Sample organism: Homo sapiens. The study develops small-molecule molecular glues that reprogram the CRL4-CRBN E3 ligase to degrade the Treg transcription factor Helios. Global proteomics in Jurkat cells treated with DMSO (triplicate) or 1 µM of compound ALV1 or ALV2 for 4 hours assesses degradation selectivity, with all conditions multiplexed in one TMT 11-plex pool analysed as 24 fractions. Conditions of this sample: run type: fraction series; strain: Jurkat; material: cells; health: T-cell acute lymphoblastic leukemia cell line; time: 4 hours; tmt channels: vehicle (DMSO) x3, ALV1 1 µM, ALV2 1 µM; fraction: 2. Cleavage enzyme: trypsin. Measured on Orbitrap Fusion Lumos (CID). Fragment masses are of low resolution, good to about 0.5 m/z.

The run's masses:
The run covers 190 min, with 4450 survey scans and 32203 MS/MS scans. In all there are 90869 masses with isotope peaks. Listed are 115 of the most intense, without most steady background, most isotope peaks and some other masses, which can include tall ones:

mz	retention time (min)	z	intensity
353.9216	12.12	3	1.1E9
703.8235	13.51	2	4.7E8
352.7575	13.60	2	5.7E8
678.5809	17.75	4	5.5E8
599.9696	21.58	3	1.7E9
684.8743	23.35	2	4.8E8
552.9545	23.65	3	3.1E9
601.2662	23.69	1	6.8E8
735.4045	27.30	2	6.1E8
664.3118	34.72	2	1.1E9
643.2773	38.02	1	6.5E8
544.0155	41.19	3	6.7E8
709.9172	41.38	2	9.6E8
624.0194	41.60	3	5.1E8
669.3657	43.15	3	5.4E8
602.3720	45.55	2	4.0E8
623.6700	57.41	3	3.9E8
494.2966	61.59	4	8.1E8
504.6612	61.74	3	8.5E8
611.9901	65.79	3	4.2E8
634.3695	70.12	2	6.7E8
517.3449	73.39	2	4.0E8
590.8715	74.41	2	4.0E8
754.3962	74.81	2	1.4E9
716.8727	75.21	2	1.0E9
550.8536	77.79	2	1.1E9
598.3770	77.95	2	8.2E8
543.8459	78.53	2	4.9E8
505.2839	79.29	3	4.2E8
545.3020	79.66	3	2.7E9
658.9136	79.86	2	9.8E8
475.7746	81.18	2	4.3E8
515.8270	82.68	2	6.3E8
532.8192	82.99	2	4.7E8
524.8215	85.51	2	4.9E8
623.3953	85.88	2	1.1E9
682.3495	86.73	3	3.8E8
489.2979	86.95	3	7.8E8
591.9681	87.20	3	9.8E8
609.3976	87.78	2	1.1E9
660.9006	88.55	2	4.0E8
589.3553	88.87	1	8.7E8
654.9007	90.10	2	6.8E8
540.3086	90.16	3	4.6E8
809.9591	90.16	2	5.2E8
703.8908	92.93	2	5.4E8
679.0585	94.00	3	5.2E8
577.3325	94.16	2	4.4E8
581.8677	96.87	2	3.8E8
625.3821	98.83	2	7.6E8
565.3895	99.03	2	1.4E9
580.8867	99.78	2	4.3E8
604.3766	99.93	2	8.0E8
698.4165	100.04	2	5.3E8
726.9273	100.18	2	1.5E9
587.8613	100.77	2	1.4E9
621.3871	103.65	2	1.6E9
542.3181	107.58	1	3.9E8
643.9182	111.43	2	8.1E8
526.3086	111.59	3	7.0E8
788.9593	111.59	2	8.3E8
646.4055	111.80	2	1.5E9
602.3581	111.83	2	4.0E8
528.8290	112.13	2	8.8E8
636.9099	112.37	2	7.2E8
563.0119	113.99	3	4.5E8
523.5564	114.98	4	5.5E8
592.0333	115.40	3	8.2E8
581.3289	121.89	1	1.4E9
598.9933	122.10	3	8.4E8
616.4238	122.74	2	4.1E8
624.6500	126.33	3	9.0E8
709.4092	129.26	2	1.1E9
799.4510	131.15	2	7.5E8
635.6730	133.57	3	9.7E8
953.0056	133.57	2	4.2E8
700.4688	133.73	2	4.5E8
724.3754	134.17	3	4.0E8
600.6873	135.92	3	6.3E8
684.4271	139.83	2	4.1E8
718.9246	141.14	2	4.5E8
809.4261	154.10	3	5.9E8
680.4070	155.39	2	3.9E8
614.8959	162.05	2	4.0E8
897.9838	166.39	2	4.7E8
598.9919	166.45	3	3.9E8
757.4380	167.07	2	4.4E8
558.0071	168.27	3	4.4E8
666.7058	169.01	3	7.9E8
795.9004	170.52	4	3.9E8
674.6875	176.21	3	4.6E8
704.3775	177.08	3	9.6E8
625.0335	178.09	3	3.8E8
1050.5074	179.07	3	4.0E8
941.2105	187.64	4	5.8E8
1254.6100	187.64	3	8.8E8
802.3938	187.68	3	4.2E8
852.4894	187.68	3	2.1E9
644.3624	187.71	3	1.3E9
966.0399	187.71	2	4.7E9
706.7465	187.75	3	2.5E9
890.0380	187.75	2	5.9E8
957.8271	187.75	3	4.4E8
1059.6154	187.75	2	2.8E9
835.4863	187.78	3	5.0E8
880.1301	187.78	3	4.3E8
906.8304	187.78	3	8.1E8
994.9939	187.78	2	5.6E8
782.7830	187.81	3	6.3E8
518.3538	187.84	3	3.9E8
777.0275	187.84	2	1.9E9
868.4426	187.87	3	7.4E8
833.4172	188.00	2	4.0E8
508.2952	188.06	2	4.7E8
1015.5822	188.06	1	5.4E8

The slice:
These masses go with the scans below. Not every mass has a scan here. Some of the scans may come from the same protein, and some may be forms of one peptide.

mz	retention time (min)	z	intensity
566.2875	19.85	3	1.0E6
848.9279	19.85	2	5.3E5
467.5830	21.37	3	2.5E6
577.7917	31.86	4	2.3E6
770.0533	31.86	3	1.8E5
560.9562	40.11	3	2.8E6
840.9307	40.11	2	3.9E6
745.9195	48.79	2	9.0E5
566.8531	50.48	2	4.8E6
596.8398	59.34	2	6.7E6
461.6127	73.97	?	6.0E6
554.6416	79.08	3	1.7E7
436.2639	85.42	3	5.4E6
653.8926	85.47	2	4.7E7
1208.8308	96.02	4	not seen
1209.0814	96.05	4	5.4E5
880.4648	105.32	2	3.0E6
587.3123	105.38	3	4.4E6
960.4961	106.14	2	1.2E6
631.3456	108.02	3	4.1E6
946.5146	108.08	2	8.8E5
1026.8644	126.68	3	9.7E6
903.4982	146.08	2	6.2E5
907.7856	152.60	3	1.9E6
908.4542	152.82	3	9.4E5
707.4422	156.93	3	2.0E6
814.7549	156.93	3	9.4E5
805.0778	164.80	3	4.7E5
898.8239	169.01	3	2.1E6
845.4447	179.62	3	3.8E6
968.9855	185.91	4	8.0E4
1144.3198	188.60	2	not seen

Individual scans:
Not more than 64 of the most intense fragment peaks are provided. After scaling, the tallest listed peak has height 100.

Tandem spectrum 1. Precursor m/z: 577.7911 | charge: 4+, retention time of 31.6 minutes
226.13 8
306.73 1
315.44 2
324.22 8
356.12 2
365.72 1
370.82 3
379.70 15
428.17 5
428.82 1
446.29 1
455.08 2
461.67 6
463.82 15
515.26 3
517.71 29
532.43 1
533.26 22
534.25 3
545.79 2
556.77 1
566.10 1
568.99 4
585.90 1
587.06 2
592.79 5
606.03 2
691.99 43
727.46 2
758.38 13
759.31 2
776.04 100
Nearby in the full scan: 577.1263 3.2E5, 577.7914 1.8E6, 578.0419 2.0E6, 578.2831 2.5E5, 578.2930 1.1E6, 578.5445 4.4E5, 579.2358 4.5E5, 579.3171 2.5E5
Assignment: (+229.16)-SESPQPAPDWGSQRPFHR [confident, 99%]
Annotation: {"b5++": 379.70, "y11+++": 461.67, "b7++": 463.82, "b3-H2O+": 515.26, "y13+++": 517.71, "b3+": 533.26, "b3+ 13C": 534.25, "y15+++": 592.79, "y11++": 691.99, "y12++": 727.46, "b5+": 758.38, "b5+ 13C": 759.31, "y13++": 776.04}

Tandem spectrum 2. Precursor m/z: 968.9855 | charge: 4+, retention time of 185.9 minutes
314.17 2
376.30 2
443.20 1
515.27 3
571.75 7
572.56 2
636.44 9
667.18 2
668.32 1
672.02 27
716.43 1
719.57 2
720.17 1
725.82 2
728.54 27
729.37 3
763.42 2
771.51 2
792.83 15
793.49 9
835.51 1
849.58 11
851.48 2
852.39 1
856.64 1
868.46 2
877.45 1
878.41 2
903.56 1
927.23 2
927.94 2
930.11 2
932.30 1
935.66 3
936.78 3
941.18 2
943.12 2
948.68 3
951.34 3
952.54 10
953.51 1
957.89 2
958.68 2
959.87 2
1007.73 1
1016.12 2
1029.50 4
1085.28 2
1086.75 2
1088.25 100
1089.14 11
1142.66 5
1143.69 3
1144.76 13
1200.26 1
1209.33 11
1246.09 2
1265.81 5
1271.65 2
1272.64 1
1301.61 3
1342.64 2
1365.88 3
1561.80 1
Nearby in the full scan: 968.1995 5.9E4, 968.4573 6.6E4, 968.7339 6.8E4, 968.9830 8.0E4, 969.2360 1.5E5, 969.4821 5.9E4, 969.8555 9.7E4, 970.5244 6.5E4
Assignment: (+229.16)-IENEENAIEAIELPEPEAM(+15.99)ELERVDEEEK(+229.16) isolated at M+1 [probable, 90%]
Annotation: {"b7++": 515.27, "b9++": 636.44, "b10++": 672.02, "y16+++": 725.82, "b11++": 728.54, "y4+": 763.42, "b12++": 792.83, "b13++": 849.58, "y22+++": 948.68, "b7+": 1029.50, "y16++": 1088.25, "b8+": 1142.66, "b8+ 13C": 1143.69, "y17++": 1144.76, "y18++": 1209.33, "y19++": 1265.81, "b9+": 1271.65, "b9+ 13C": 1272.64, "y20++": 1301.61, "b10+": 1342.64, "y21++": 1365.88}

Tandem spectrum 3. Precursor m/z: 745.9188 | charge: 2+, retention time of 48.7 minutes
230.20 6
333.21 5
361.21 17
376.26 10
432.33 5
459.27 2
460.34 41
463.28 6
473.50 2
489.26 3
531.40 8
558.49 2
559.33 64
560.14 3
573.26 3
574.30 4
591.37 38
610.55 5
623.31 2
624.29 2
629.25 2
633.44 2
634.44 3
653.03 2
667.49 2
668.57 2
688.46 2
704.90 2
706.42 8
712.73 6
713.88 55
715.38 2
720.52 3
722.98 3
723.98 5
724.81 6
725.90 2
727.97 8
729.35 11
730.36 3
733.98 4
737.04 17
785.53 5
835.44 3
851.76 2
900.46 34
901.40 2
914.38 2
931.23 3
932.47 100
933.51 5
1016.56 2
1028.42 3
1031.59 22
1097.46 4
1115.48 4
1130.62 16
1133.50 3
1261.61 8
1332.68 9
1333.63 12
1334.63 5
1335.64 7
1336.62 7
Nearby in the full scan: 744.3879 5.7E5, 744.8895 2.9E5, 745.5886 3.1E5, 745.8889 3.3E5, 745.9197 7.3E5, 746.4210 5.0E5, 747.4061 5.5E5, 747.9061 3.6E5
Assignment: (+229.16)-MVVPEDQSK(+229.16) [confident, 99%]
Annotation: {"a1+": 333.21, "b1+": 361.21, "y1+": 376.26, "a2+": 432.33, "b2+": 460.34, "y2+": 463.28, "a3+": 531.40, "b3+": 559.33, "b3+ 13C": 560.14, "y3-H2O+": 573.26, "y3-NH3+": 574.30, "y3+": 591.37, "y4-H2O+": 688.46, "y4+": 706.42, "parent-H2O++": 737.04, "b5+": 785.53, "y5+": 835.44, "b6+": 900.46, "b6+ 13C": 901.40, "y6-H2O+": 914.38, "y6+": 932.47, "y6+ 13C": 933.51, "b7+": 1028.42, "y7+": 1031.59, "b8-H2O+": 1097.46, "b8+": 1115.48, "y8+": 1130.62}

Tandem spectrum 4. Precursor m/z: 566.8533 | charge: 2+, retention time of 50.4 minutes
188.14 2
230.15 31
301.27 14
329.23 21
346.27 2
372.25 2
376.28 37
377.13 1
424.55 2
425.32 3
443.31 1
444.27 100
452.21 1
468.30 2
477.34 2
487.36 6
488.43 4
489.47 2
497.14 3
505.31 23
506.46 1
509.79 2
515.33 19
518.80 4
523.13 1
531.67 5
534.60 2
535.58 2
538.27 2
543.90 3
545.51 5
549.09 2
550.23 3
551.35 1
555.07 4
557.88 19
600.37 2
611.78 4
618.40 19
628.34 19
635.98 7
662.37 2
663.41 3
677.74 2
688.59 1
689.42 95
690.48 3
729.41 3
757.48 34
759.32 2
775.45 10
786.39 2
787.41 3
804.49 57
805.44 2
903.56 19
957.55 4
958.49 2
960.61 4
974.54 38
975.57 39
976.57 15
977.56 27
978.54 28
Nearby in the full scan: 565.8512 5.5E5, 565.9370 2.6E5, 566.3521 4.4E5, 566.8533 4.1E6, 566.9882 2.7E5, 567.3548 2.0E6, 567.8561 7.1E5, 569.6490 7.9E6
Assignment: (+229.16)-TIASSRLR [probable, 90%]
Annotation: {"y3+ or b2+": 444.27, "a3+": 487.36, "b3+": 515.33, "parent-H2O++": 557.88, "y5-H2O+": 600.37, "y5+": 618.40, "y6+": 689.42, "y6+ 13C": 690.48}

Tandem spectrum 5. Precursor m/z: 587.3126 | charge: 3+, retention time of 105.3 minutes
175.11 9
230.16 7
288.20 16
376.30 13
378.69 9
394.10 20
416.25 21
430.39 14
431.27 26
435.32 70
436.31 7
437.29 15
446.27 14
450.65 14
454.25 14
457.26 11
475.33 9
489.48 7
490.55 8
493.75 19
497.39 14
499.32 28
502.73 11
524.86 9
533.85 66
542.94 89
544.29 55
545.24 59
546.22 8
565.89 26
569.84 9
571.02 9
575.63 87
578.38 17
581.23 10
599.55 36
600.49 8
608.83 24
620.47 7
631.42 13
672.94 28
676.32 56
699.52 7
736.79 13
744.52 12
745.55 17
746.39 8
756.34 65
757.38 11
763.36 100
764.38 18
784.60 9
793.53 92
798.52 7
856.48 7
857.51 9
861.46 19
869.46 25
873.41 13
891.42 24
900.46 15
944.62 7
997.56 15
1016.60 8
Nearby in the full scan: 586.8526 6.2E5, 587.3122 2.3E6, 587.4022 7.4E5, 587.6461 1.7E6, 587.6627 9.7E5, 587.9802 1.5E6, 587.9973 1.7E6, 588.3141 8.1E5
Assignment: (+229.16)-GGLSPDLQSMEQIR [confident, 99%]
Annotation: {"y1+": 175.11, "y2+": 288.20, "y3+": 416.25, "b7++": 435.32, "y7++": 446.27, "b3+": 457.26, "b8++": 499.32, "y8++": 502.73, "b9-H2O++": 533.85, "b9++": 542.94, "b4+": 544.29, "y4+": 545.24, "y4+ 13C": 546.22, "b10-H2O++": 599.55, "b11++": 672.94, "y5+": 676.32, "b12++": 736.79, "b6+": 756.34, "b6+ 13C": 757.38, "y6+": 763.36, "y6+ 13C": 764.38, "b13-H2O++": 784.60, "b13++": 793.53, "b7+": 869.46, "y7-H2O+": 873.41, "y7+": 891.42, "b8+": 997.56}

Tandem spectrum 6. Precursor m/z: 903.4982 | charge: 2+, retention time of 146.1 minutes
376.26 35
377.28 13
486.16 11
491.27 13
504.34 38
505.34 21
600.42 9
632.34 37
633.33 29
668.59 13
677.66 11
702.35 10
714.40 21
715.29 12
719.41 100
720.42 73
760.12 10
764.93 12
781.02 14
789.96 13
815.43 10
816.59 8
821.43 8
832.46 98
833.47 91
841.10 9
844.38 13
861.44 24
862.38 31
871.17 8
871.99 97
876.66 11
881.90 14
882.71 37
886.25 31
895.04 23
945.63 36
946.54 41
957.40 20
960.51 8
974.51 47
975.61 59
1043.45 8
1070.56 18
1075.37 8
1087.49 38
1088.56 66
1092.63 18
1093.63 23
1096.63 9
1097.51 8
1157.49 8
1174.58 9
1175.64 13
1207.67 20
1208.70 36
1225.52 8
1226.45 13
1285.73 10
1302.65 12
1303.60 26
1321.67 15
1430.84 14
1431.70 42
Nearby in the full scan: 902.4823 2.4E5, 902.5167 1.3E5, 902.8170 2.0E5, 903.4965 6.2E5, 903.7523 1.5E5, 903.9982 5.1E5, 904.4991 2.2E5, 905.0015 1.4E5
Assignment: LDQELDFILSQQK(+229.16) [confident, 99%]
Annotation: {"y1+": 376.26, "b4+": 486.16, "y2+": 504.34, "y3+": 632.34, "y4-NH3+": 702.35, "b6+": 714.40, "b6+ 13C": 715.29, "y4+": 719.41, "y5-NH3+": 815.43, "y5+": 832.46, "b7-NH3+": 844.38, "b7+": 861.44, "y6+": 945.63, "b8-NH3+": 957.40, "b8+": 974.51, "b9-NH3+": 1070.56, "b9+": 1087.49, "y7+": 1092.63, "b10-NH3+": 1157.49, "b10+": 1174.58, "y8+": 1207.67, "b11+": 1302.65, "b12+": 1430.84}

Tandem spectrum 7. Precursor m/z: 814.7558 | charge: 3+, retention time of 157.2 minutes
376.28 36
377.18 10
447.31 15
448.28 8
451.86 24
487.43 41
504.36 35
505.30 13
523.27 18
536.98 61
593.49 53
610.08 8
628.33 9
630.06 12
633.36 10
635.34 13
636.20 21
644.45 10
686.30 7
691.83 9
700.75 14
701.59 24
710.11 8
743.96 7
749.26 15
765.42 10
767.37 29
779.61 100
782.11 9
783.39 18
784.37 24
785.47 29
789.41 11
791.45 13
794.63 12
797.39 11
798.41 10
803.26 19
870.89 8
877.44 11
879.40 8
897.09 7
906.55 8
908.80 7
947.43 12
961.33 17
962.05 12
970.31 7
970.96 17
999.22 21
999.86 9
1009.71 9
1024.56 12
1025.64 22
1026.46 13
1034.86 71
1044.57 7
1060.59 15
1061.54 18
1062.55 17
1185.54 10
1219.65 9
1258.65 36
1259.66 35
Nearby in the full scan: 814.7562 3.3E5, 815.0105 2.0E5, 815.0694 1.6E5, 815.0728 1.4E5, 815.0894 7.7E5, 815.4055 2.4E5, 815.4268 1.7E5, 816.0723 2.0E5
Assignment: no peptide assigned

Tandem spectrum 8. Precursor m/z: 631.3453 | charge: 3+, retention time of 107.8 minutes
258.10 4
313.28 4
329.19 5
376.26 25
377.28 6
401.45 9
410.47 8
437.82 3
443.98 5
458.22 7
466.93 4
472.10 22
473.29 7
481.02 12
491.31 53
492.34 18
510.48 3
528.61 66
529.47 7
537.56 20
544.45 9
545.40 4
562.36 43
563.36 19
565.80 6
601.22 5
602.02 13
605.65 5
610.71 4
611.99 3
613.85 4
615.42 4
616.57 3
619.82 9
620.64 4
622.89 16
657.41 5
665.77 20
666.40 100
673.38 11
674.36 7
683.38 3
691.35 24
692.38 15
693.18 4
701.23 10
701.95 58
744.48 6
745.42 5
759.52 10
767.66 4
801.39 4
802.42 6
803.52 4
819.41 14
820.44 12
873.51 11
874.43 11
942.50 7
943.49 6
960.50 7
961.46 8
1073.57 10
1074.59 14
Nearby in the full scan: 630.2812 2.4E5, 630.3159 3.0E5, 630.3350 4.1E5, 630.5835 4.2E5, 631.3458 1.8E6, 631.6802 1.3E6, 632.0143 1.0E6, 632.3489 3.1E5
Assignment: (+229.16)-MQLAAESLQEADK(+229.16) [confident, 99%]
Annotation: {"y1+": 376.26, "y1+ 13C": 377.28, "y5++": 410.47, "y6++": 466.93, "b7++": 481.02, "y2+": 491.31, "y2+ 13C": 492.34, "y7++": 510.48, "b8-H2O++": 528.61, "b8++": 537.56, "y3+": 562.36, "y3+ 13C": 563.36, "b10++": 665.77, "b4+": 673.38, "y4+": 691.35, "b11++": 701.23, "b5+": 744.48, "y5-H2O+": 801.39, "y5-NH3+": 802.42, "y5-NH3+ 13C": 803.52, "y5+": 819.41, "b6+": 873.51, "b7-H2O+": 942.50, "b7+": 960.50, "b8+": 1073.57}

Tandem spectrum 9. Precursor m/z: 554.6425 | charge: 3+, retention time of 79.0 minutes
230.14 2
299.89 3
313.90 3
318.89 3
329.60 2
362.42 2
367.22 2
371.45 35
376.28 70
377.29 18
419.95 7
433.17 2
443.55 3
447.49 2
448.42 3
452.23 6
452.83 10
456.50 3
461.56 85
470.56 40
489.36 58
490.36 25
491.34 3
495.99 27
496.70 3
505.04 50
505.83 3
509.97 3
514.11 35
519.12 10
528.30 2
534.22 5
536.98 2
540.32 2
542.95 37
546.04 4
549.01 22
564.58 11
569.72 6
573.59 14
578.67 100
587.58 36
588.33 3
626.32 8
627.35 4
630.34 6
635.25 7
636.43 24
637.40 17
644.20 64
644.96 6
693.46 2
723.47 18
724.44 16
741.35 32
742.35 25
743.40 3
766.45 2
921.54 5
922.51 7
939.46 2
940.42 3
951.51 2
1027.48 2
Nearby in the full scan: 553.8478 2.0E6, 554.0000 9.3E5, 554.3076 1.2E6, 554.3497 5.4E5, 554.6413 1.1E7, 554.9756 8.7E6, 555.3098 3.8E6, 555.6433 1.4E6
Assignment: (+229.16)-HC(+57.02)VDPTSFLK(+229.16) [confident, 99%]
Annotation: {"b1+": 367.22, "b4++": 371.45, "y1+": 376.28, "y1+ 13C": 377.29, "b5++": 419.95, "y6++": 461.56, "b6++": 470.56, "y2+": 489.36, "y2+ 13C": 490.36, "b7++": 514.11, "y7++": 519.12, "parent-H2O+++": 549.01, "b8++": 587.58, "b3+": 626.32, "b3+ 13C": 627.35, "y3+": 636.43, "b9++": 644.20, "y4+": 723.47, "b4+": 741.35, "y6+": 921.54, "b6+": 939.46}

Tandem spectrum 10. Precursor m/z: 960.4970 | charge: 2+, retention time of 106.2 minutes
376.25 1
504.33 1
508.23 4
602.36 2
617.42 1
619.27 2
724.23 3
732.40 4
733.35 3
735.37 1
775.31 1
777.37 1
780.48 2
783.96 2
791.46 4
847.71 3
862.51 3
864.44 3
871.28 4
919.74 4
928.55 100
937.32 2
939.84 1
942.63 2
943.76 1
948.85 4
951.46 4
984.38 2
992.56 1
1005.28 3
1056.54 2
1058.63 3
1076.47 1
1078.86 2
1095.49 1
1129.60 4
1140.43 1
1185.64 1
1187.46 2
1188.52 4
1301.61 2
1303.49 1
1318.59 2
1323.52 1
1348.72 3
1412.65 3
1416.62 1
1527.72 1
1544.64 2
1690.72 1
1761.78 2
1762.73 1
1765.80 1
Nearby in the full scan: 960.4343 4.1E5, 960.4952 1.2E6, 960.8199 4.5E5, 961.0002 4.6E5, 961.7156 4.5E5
Assignment: (+229.16)-YDNLEM(+15.99)EYLQK(+229.16) [probable, 90%]
Annotation: {"y2+": 504.33, "b2+": 508.23, "y3+": 617.42, "y4+": 780.48, "b5+": 864.44, "parent-H2O++": 951.46, "y9+": 1412.65}

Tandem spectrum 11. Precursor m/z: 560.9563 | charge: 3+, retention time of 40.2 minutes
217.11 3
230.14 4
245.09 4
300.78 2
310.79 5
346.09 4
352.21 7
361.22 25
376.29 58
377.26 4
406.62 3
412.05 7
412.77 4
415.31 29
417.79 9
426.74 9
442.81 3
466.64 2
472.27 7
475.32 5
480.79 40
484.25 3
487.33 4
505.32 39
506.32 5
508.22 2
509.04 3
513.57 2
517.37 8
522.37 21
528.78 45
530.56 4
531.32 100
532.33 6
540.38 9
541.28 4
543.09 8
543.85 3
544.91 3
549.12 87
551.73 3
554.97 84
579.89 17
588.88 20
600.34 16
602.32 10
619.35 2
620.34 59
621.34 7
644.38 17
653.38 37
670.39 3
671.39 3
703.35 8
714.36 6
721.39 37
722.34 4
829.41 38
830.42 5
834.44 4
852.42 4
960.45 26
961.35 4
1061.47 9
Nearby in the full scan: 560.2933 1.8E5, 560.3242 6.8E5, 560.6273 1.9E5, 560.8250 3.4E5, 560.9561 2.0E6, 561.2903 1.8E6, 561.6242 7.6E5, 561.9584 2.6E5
Assignment: (+229.16)-ELQNDMTDEK(+229.16) [confident, 99%]
Annotation: {"y3++": 310.79, "y4++": 361.22, "y1+": 376.29, "y1+ 13C": 377.26, "b5++": 415.31, "y5-H2O++": 417.79, "y5++": 426.74, "b2+": 472.27, "b6++": 480.79, "y6++": 484.25, "y2-H2O+": 487.33, "y2+": 505.32, "y2+ 13C": 506.32, "b7-H2O++": 522.37, "b7++": 531.32, "parent-H2O+++": 554.97, "b8-H2O++": 579.89, "b8++": 588.88, "b3+": 600.34, "y3-H2O+": 602.32, "y3+": 620.34, "y3+ 13C": 621.34, "b9-H2O++": 644.38, "b9++": 653.38, "y4-H2O+": 703.35, "b4+": 714.36, "y4+": 721.39, "y4+ 13C": 722.34, "b5+": 829.41, "b5+ 13C": 830.42, "y5-H2O+": 834.44, "y5+": 852.42, "b6+": 960.45, "b6+ 13C": 961.35, "b7+": 1061.47}

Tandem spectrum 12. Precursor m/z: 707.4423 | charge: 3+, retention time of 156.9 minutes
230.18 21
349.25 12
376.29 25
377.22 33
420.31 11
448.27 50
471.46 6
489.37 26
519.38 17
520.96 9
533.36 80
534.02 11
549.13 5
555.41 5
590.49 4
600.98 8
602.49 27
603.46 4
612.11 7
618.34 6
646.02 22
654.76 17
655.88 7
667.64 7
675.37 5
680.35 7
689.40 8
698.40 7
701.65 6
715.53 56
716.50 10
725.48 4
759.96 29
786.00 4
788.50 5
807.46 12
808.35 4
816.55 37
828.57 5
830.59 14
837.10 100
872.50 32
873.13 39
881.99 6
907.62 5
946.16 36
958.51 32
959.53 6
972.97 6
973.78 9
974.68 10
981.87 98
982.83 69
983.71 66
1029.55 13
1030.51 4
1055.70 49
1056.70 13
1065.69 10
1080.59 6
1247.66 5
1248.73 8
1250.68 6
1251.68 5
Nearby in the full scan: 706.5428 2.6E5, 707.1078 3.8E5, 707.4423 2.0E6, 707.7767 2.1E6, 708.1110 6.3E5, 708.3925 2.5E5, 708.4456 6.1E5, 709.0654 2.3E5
Assignment: (+229.16)-FAPYK(+229.16)PQDILLK(+229.16) [confident, 99%]
Annotation: {"a1+": 349.25, "y1+": 376.29, "b1+": 377.22, "a2+": 420.31, "b2+": 448.27, "y2+": 489.37, "y7-H2O++": 519.38, "b5++": 533.36, "y3+": 602.49, "y3+ 13C": 603.46, "b7++": 646.02, "y4+": 715.53, "y4+ 13C": 716.50, "b9++": 759.96, "y9++": 788.50, "b10-H2O++": 807.46, "b10++": 816.55, "y5+": 830.59, "y10++": 837.10, "y11++": 872.50, "y6+": 958.51, "y6+ 13C": 959.53, "y7+": 1055.70, "y7+ 13C": 1056.70, "b5+": 1065.69}

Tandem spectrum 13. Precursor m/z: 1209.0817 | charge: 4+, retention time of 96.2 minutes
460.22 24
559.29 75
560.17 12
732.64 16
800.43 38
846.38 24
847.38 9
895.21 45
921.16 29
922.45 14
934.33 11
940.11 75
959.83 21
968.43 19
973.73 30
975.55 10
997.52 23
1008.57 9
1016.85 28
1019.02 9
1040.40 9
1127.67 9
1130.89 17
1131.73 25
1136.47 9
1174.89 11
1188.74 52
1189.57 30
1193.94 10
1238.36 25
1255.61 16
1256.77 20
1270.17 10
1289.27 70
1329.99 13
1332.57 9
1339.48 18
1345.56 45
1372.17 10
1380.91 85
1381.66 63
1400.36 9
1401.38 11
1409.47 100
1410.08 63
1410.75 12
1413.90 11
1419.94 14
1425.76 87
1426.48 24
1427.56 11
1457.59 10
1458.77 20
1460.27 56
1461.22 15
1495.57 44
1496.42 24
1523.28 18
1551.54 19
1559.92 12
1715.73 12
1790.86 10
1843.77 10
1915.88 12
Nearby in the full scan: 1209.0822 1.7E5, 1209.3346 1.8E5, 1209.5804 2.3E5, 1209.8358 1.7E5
Assignment: (+229.16)-TEVPGSPAGTEGNC(+57.02)QEATGPSTVDTQNEPLDMK(+229.16)EPDEEK(+229.16) isolated at M+1 [possible, 60%]; (+229.16)-TEVPGSPAGTEGNC(+57.02)QEATGPSTVDTQN(+0.98)EPLDMK(+229.16)EPDEEK(+229.16) [unlikely, 20%]
Annotation, taking the likeliest candidate: {"b2+": 460.22, "b3+": 559.29, "b3+ 13C": 560.17, "y8++": 732.64, "b6+": 800.43, "y5+": 846.38, "y5+ 13C": 847.38, "y11++": 895.21, "b16++": 922.45, "y21+++": 940.11, "b8+": 968.43, "y22+++": 973.73, "y6+": 975.55, "a9+ or y23+++": 997.52, "y24+++": 1040.40, "y26+++": 1136.47, "y16++": 1188.74, "y17++": 1238.36, "b11+": 1255.61, "y30+++": 1270.17, "y31+++": 1289.27, "y7+ or y19++": 1332.57, "y20-NH3++ or y20-H2O++": 1372.17, "y20++": 1380.91, "b26++": 1401.38, "y21++": 1409.47, "y36+++": 1425.76, "y23++": 1495.57, "y24++": 1559.92, "b16+": 1843.77}

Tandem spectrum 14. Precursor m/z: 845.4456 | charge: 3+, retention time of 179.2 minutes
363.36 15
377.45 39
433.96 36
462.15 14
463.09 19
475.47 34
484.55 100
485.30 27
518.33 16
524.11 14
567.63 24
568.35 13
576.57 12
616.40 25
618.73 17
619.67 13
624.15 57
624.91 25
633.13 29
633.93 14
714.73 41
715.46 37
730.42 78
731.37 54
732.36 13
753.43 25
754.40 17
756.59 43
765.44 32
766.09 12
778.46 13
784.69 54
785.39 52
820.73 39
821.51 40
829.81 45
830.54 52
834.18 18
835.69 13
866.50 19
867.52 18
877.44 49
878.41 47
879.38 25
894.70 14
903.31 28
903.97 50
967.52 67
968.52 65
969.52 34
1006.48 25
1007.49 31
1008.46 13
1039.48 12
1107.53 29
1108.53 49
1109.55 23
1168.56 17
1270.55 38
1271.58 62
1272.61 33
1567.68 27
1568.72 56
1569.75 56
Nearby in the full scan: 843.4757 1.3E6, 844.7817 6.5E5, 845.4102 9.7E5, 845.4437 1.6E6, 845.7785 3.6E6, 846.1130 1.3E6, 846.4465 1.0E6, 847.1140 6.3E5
Assignment: (+229.16)-LLC(+57.02)HLTPSIYTEFPDETLR [confident, 99%]
Annotation: {"b4++": 377.45, "b5++": 433.96, "b6++": 484.55, "y4+": 518.33, "b8++": 576.57, "b3+": 616.40, "b9++ or y5+": 633.13, "b10++": 714.73, "y6+": 730.42, "b4+": 753.43, "y13++": 784.69, "b12++": 829.81, "b5+": 866.50, "y7+": 877.44, "b13++": 903.31, "b6+": 967.52, "y8+": 1006.48, "y9+": 1107.53, "y10+": 1270.55, "y13+": 1567.68}

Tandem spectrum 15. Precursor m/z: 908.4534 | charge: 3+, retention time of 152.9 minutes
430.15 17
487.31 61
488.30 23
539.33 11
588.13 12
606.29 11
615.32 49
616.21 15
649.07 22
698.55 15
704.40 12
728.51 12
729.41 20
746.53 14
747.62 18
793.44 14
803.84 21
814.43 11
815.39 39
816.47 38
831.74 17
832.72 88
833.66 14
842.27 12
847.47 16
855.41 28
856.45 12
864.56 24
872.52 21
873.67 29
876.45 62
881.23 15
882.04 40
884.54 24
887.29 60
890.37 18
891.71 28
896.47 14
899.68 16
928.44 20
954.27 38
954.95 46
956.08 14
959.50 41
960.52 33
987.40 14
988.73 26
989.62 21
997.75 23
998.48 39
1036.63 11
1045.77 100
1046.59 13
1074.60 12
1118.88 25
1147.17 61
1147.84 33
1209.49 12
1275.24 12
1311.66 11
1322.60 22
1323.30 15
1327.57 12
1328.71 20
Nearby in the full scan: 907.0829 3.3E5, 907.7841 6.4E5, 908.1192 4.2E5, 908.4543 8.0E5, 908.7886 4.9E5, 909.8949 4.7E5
Assignment: (+229.16)-SQC(+57.02)QLIDSSEDLGMISIQGPASR isolated at M+2 [likely, 70%]; (+229.16)-SQ(+0.98)C(+57.02)QLIDSSEDLGMISIQGPASR isolated at M+1 [unlikely, 15%]
Annotation, taking the likeliest candidate: {"y4+": 430.15, "y5+": 487.31, "y5+ 13C": 488.30, "y6+": 615.32, "y6+ 13C": 616.21, "y7+ or y14-H2O++": 728.51, "b12++": 803.84, "y8+": 815.39, "b13++": 831.74, "y17++": 882.04, "y9+": 928.44, "b15++": 954.27, "b6+": 959.50, "b16++": 997.75, "b7+": 1074.60}

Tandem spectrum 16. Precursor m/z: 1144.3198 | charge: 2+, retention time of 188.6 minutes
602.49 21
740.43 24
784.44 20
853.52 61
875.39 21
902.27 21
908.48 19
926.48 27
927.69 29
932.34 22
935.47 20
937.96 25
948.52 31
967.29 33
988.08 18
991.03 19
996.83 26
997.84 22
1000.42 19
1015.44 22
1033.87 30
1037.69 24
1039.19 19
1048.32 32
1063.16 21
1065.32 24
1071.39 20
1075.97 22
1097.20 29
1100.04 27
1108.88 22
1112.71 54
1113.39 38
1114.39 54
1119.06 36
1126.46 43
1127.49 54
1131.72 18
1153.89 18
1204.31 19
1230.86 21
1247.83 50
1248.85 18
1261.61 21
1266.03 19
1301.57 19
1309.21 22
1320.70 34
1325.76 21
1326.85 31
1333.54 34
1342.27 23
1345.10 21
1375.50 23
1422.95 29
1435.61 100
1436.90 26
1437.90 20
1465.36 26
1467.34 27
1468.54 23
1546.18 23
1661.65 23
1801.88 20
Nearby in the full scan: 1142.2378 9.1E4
Assignment: unknown

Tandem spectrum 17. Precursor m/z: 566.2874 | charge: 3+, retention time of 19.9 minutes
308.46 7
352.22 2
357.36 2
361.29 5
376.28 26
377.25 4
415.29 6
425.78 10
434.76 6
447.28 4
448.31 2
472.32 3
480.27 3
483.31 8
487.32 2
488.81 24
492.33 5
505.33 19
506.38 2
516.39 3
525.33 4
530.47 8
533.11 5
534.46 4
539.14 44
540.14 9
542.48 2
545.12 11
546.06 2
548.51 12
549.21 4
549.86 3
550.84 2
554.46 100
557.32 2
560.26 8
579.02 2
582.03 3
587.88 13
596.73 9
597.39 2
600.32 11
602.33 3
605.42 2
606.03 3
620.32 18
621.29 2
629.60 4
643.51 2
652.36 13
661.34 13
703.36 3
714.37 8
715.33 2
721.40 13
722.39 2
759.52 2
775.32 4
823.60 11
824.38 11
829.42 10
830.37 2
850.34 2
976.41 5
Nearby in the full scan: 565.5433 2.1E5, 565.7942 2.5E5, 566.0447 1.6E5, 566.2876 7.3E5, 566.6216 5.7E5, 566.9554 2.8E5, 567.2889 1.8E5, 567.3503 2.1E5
Compared with scan 11, this peptide measures about 15.99 Da heavier. Recurring here: that scan's b4+, b5+, b5++, y1+, y2+, y3+, y4+ and y4++. Shifted by that mass, divided by the ion's charge: scan 11's b6+ to 976.41, b6++ to 488.81, b7++ to 539.14, b8++ to 596.73, y5++ to 434.76.
Assignment: (+229.16)-ELQNDM(+15.99)TDEK(+229.16) [confident, 99%]
Annotation: {"y4++": 361.29, "y1+": 376.28, "y1+ 13C": 377.25, "b5++": 415.29, "y5-H2O++": 425.78, "y5++": 434.76, "b2+": 472.32, "b6++": 488.81, "y6++": 492.33, "y2+": 505.33, "y2+ 13C": 506.38, "b7-H2O++": 530.47, "b7++": 539.14, "y7++": 549.21, "parent-H2O+++": 560.26, "b8-H2O++": 587.88, "b8++": 596.73, "b3+": 600.32, "y3-H2O+": 602.33, "y3+": 620.32, "y3+ 13C": 621.29, "b9-H2O++": 652.36, "y4-H2O+": 703.36, "b4+": 714.37, "b4+ 13C": 715.33, "y4+": 721.40, "y4+ 13C": 722.39, "b5+": 829.42, "b5+ 13C": 830.37, "b6+": 976.41}

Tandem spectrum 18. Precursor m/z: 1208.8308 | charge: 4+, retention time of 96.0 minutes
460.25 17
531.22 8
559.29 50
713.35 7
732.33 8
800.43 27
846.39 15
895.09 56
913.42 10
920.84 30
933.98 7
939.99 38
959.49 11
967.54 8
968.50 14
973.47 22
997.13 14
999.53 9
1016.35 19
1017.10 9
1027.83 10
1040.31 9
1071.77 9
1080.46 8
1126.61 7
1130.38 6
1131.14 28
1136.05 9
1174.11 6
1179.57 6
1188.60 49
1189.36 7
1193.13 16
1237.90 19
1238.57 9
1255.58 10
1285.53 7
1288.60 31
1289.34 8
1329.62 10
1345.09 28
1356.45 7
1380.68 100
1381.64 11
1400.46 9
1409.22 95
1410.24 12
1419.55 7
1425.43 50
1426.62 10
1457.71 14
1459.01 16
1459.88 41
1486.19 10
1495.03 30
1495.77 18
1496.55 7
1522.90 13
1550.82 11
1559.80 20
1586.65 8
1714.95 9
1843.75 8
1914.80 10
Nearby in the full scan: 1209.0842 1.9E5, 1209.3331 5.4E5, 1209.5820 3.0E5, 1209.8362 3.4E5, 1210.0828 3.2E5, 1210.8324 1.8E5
Assignment: (+229.16)-TEVPGSPAGTEGNC(+57.02)QEATGPSTVDTQNEPLDMK(+229.16)EPDEEK(+229.16) [confident, 99%]
Annotation: {"b2+": 460.25, "a3+": 531.22, "b3+": 559.29, "b5+": 713.35, "y4-NH3+ or y8++": 732.33, "b6+": 800.43, "y5+": 846.39, "y11++": 895.09, "y20+++": 920.84, "y21+++": 939.99, "y12++": 959.49, "b8+": 968.50, "y22+++": 973.47, "y23+++": 997.13, "y24+++": 1040.31, "y14++": 1080.46, "b10+": 1126.61, "y15++": 1131.14, "y27+++": 1174.11, "b22++": 1179.57, "y16++": 1188.60, "y17++ or b11-NH3+": 1238.57, "b11+": 1255.58, "y18++": 1288.60, "y33+++": 1345.09, "y20++": 1380.68, "y21++": 1409.22, "y36+++": 1425.43, "y22++": 1459.88, "y23-H2O++": 1486.19, "b28++": 1522.90, "y24-H2O++": 1550.82, "y24++": 1559.80, "b14+": 1586.65, "b16+": 1843.75, "b17+": 1914.80}

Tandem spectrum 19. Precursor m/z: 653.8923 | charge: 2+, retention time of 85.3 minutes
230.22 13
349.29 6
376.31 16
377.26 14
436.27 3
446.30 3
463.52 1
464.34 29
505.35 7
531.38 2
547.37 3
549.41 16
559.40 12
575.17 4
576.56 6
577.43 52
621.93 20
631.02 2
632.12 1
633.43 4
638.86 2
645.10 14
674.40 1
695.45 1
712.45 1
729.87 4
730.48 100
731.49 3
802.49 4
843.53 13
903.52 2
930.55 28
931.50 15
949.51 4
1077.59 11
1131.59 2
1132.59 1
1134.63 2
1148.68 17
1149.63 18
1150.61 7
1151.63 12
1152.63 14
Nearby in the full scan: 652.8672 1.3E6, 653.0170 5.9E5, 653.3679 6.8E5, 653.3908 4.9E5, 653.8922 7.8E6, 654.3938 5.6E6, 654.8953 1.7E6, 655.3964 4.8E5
Assignment: (+229.16)-FSLPQEK(+229.16) [confident, 99%]
Annotation: {"a1+": 349.29, "y1+": 376.31, "b1+": 377.26, "a2+": 436.27, "b2-H2O+": 446.30, "b2+": 464.34, "y2+": 505.35, "a3+": 549.41, "b3-H2O+": 559.40, "b3+": 577.43, "y3+": 633.43, "parent-H2O++": 645.10, "b4+": 674.40, "y4-H2O+": 712.45, "y4+": 730.48, "y4+ 13C": 731.49, "b5+": 802.49, "y5+": 843.53, "y6+": 930.55}

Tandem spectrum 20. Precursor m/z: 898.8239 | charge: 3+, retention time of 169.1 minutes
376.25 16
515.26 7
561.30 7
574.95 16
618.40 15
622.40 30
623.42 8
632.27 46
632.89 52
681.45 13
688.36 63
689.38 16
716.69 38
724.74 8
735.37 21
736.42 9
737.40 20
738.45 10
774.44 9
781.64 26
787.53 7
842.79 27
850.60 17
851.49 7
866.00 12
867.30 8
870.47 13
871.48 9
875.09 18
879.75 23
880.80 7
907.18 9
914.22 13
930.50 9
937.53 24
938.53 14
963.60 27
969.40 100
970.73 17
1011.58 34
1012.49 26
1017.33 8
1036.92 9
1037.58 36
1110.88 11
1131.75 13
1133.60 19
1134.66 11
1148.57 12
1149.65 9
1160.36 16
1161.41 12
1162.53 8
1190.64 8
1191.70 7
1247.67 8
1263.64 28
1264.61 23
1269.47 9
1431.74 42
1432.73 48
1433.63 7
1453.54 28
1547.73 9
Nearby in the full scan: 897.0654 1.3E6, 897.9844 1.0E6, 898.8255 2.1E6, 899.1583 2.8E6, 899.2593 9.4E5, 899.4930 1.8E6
Assignment: (+229.16)-TIAYGYIHDPSGGPVSLDFVK(+229.16) [confident, 99%]
Annotation: {"y1+": 376.25, "b3+": 515.26, "b8++": 574.95, "y3+": 622.40, "y3+ 13C": 623.42, "b9++": 632.27, "y12++": 716.69, "b11++": 724.74, "b5+": 735.37, "b5+ 13C": 736.42, "y4+": 737.40, "y4+ 13C": 738.45, "b13++": 781.64, "y14++": 842.79, "y5+": 850.60, "y5+ 13C": 851.49, "a6+ or b15-H2O++": 870.47, "b15++": 879.75, "y6+": 937.53, "y6+ 13C": 938.53, "b17-H2O++": 970.73, "b7+": 1011.58, "b7+ 13C": 1012.49, "b18++": 1036.92, "b19++": 1110.88, "y8+": 1133.60, "y8+ 13C": 1134.66, "b8+": 1148.57, "b8+ 13C": 1149.65, "b20++": 1160.36, "y9+": 1190.64, "y9+ 13C": 1191.70, "y10+": 1247.67, "b9+": 1263.64, "b9+ 13C": 1264.61, "y12+": 1431.74}

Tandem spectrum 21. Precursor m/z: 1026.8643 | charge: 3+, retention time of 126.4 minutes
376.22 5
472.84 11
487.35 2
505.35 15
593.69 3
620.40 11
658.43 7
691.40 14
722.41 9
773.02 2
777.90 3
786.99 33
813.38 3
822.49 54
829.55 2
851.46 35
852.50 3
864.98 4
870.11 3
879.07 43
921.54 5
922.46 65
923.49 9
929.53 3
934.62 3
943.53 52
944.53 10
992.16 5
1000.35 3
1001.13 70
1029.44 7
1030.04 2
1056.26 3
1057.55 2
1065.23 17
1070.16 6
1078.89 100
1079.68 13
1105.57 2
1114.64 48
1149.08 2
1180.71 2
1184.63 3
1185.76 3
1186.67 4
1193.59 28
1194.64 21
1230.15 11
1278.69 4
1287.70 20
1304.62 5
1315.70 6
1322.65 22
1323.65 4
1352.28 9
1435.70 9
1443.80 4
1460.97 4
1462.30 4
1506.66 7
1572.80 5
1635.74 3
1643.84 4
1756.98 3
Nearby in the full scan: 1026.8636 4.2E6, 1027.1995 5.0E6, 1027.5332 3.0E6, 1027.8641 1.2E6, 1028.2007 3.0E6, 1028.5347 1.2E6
Assignment: (+229.16)-IK(+229.16)EDLEEQEALEDGVAC(+57.02)ADEK(+229.16) [confident, 99%]
Annotation: {"y1+": 376.22, "b4++": 472.84, "y2-H2O+": 487.35, "y2+": 505.35, "y3+": 620.40, "b7++": 658.43, "y4+": 691.40, "b8++": 722.41, "b9++": 786.99, "b10++": 822.49, "b3+": 829.55, "y5+": 851.46, "y5+ 13C": 852.50, "b11-H2O++": 870.11, "b11++": 879.07, "y6+": 922.46, "y6+ 13C": 923.49, "b12-H2O++": 934.62, "b12++": 943.53, "b13-H2O++": 992.16, "b13++": 1001.13, "b5+": 1057.55, "b15-H2O++": 1070.16, "b15++": 1078.89, "b16-H2O++": 1105.57, "b16++": 1114.64, "b6+": 1186.67, "y9+": 1193.59, "b18++": 1230.15, "b19-H2O++": 1278.69, "b19++": 1287.70, "y10-H2O+": 1304.62, "b7+": 1315.70, "y10+": 1322.65, "y10+ 13C": 1323.65, "b20++": 1352.28, "y11+": 1435.70, "b8+": 1443.80, "y12+": 1506.66, "b9+": 1572.80, "y13+": 1635.74, "b10+": 1643.84, "b11+": 1756.98}

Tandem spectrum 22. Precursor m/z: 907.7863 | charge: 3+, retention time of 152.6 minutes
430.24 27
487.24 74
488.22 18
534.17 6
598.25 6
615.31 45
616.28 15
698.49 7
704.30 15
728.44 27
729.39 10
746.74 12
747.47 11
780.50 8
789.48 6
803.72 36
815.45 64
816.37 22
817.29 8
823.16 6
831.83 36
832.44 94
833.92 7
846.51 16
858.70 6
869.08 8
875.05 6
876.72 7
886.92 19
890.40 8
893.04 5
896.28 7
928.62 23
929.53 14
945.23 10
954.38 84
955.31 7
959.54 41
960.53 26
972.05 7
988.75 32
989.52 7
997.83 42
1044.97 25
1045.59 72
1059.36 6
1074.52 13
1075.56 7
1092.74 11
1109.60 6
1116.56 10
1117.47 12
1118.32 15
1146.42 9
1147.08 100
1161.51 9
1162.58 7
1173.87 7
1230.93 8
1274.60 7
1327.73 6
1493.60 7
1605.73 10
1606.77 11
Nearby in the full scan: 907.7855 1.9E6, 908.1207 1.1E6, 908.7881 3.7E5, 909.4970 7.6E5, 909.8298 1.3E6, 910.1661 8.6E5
Assignment: (+229.16)-SQC(+57.02)QLIDSSEDLGMISIQGPASR [confident, 99%]
Annotation: {"y4+": 430.24, "y5+": 487.24, "y5+ 13C": 488.22, "y6-NH3+": 598.25, "y6+": 615.31, "y6+ 13C": 616.28, "y7+": 728.44, "y7+ 13C": 729.39, "b11++": 746.74, "b12++": 803.72, "y8+": 815.45, "y8+ 13C": 816.37, "b13++": 831.83, "b5+": 846.51, "y9+": 928.62, "y9+ 13C": 929.53, "b15-H2O++": 945.23, "b15++": 954.38, "b6+": 959.54, "b6+ 13C": 960.53, "b16-H2O++": 988.75, "b16++": 997.83, "b17-H2O++": 1044.97, "b7+": 1074.52, "b7+ 13C": 1075.56, "y11+": 1116.56, "b18++": 1118.32, "b19++": 1146.42, "b8+": 1161.51, "b8+ 13C": 1162.58, "b21++": 1230.93, "b22++": 1274.60, "y13-NH3+": 1327.73, "b12+": 1605.73, "b12+ 13C": 1606.77}

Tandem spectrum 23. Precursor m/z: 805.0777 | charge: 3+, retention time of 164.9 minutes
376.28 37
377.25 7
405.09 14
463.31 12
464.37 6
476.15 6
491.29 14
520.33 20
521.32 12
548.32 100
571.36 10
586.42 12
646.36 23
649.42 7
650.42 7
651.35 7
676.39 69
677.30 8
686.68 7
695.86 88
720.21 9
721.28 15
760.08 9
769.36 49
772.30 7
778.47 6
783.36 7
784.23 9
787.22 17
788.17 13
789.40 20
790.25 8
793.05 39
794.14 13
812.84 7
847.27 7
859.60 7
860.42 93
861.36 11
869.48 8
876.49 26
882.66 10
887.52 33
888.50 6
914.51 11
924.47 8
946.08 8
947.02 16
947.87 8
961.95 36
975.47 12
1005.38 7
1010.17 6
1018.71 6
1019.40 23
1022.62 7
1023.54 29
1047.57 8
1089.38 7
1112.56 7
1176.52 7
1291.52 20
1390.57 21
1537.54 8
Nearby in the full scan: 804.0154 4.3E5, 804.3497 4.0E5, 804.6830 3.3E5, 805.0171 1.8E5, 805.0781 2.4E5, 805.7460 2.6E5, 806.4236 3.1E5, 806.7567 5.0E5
Assignment: (+229.16)-VLEC(+57.02)GVC(+57.02)EDVFSLQGDK(+229.16) [confident, 99%]
Annotation: {"y1+": 376.28, "y1+ 13C": 377.25, "y2+": 491.29, "y3+": 548.32, "b3+": 571.36, "b9++": 646.36, "y4+": 676.39, "y4+ 13C": 677.30, "b10++": 695.86, "b11++": 769.36, "y5+": 789.40, "y5+ 13C": 790.25, "b12++": 812.84, "b13-H2O++": 860.42, "b6-H2O+ or b13++": 869.48, "y6+": 876.49, "b6+": 887.52, "b6+ 13C": 888.50, "b14-H2O++": 924.47, "b15++": 961.95, "b16++": 1019.40, "y7+": 1023.54, "b7+": 1047.57, "b8+": 1176.52, "b9+": 1291.52, "b10+": 1390.57}

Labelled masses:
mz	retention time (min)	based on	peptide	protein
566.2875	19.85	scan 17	(+229.16)-ELQNDM(+15.99)TDEK(+229.16)	UTP20
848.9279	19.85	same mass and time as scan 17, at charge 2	(+229.16)-ELQNDM(+15.99)TDEK(+229.16)	UTP20
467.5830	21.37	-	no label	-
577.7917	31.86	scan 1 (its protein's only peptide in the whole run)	(+229.16)-SESPQPAPDWGSQRPFHR	HAX1 (rests on one peptide)
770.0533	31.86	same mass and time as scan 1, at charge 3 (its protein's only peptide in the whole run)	(+229.16)-SESPQPAPDWGSQRPFHR	HAX1 (rests on one peptide)
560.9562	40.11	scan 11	(+229.16)-ELQNDMTDEK(+229.16)	UTP20
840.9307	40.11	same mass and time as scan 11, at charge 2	(+229.16)-ELQNDMTDEK(+229.16)	UTP20
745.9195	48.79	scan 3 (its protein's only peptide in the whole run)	(+229.16)-MVVPEDQSK(+229.16)	NCOA6 (rests on one peptide)
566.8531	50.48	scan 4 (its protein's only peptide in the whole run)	(+229.16)-TIASSRLR	TEAD3 (rests on one peptide)
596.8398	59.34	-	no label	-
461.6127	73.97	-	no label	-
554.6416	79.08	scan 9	(+229.16)-HC(+57.02)VDPTSFLK(+229.16)	UTP20
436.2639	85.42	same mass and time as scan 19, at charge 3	(+229.16)-FSLPQEK(+229.16)	NUP133
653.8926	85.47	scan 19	(+229.16)-FSLPQEK(+229.16)	NUP133
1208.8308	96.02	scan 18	(+229.16)-TEVPGSPAGTEGNC(+57.02)QEATGPSTVDTQNEPLDMK(+229.16)EPDEEK(+229.16)	LRRFIP1
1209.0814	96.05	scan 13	(+229.16)-TEVPGSPAGTEGNC(+57.02)QEATGPSTVDTQNEPLDMK(+229.16)EPDEEK(+229.16) isolated at M+1 (modification uncertain)	LRRFIP1
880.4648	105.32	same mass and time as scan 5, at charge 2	(+229.16)-GGLSPDLQSMEQIR	PPP1CA (or a close relative)
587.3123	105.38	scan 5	(+229.16)-GGLSPDLQSMEQIR	PPP1CA (or a close relative)
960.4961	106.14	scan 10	(+229.16)-YDNLEM(+15.99)EYLQK(+229.16)	NUP133
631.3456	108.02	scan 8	(+229.16)-MQLAAESLQEADK(+229.16)	COG7
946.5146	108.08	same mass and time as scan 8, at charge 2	(+229.16)-MQLAAESLQEADK(+229.16)	COG7
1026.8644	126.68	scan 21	(+229.16)-IK(+229.16)EDLEEQEALEDGVAC(+57.02)ADEK(+229.16)	UTP20
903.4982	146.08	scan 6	LDQELDFILSQQK(+229.16)	NUP62
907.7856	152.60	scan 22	(+229.16)-SQC(+57.02)QLIDSSEDLGMISIQGPASR	SARDH
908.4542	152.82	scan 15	(+229.16)-SQC(+57.02)QLIDSSEDLGMISIQGPASR isolated at M+2 (uncertain)	SARDH
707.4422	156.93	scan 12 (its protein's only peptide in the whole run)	(+229.16)-FAPYK(+229.16)PQDILLK(+229.16)	TANC1 (rests on one peptide)
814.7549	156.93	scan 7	no label	-
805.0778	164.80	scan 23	(+229.16)-VLEC(+57.02)GVC(+57.02)EDVFSLQGDK(+229.16)	TRIM23
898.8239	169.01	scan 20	(+229.16)-TIAYGYIHDPSGGPVSLDFVK(+229.16)	SARDH
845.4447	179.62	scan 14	(+229.16)-LLC(+57.02)HLTPSIYTEFPDETLR	INTS3
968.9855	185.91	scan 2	(+229.16)-IENEENAIEAIELPEPEAM(+15.99)ELERVDEEEK(+229.16) isolated at M+1	UTP20
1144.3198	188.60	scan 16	no label	-

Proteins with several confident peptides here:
- Scans 2, 9, 11, 17 and 21: 4 peptides of Small subunit processome component 20 homolog (UTP20, O75691). These scans cover residues 773-782, 1383-1392, 1698-1726 and 2578-2598 of its 2785 residues.
- Scans 10 and 19: 2 peptides of Nuclear pore complex protein Nup133 (NUP133, Q8WUM0). These scans cover residues 435-441 and 832-842 of its 1156 residues.
- Scans 15, 20 and 22: 2 peptides of Sarcosine dehydrogenase, mitochondrial (SARDH, Q9UL12). These scans cover residues 669-691 and 864-884 of its 918 residues.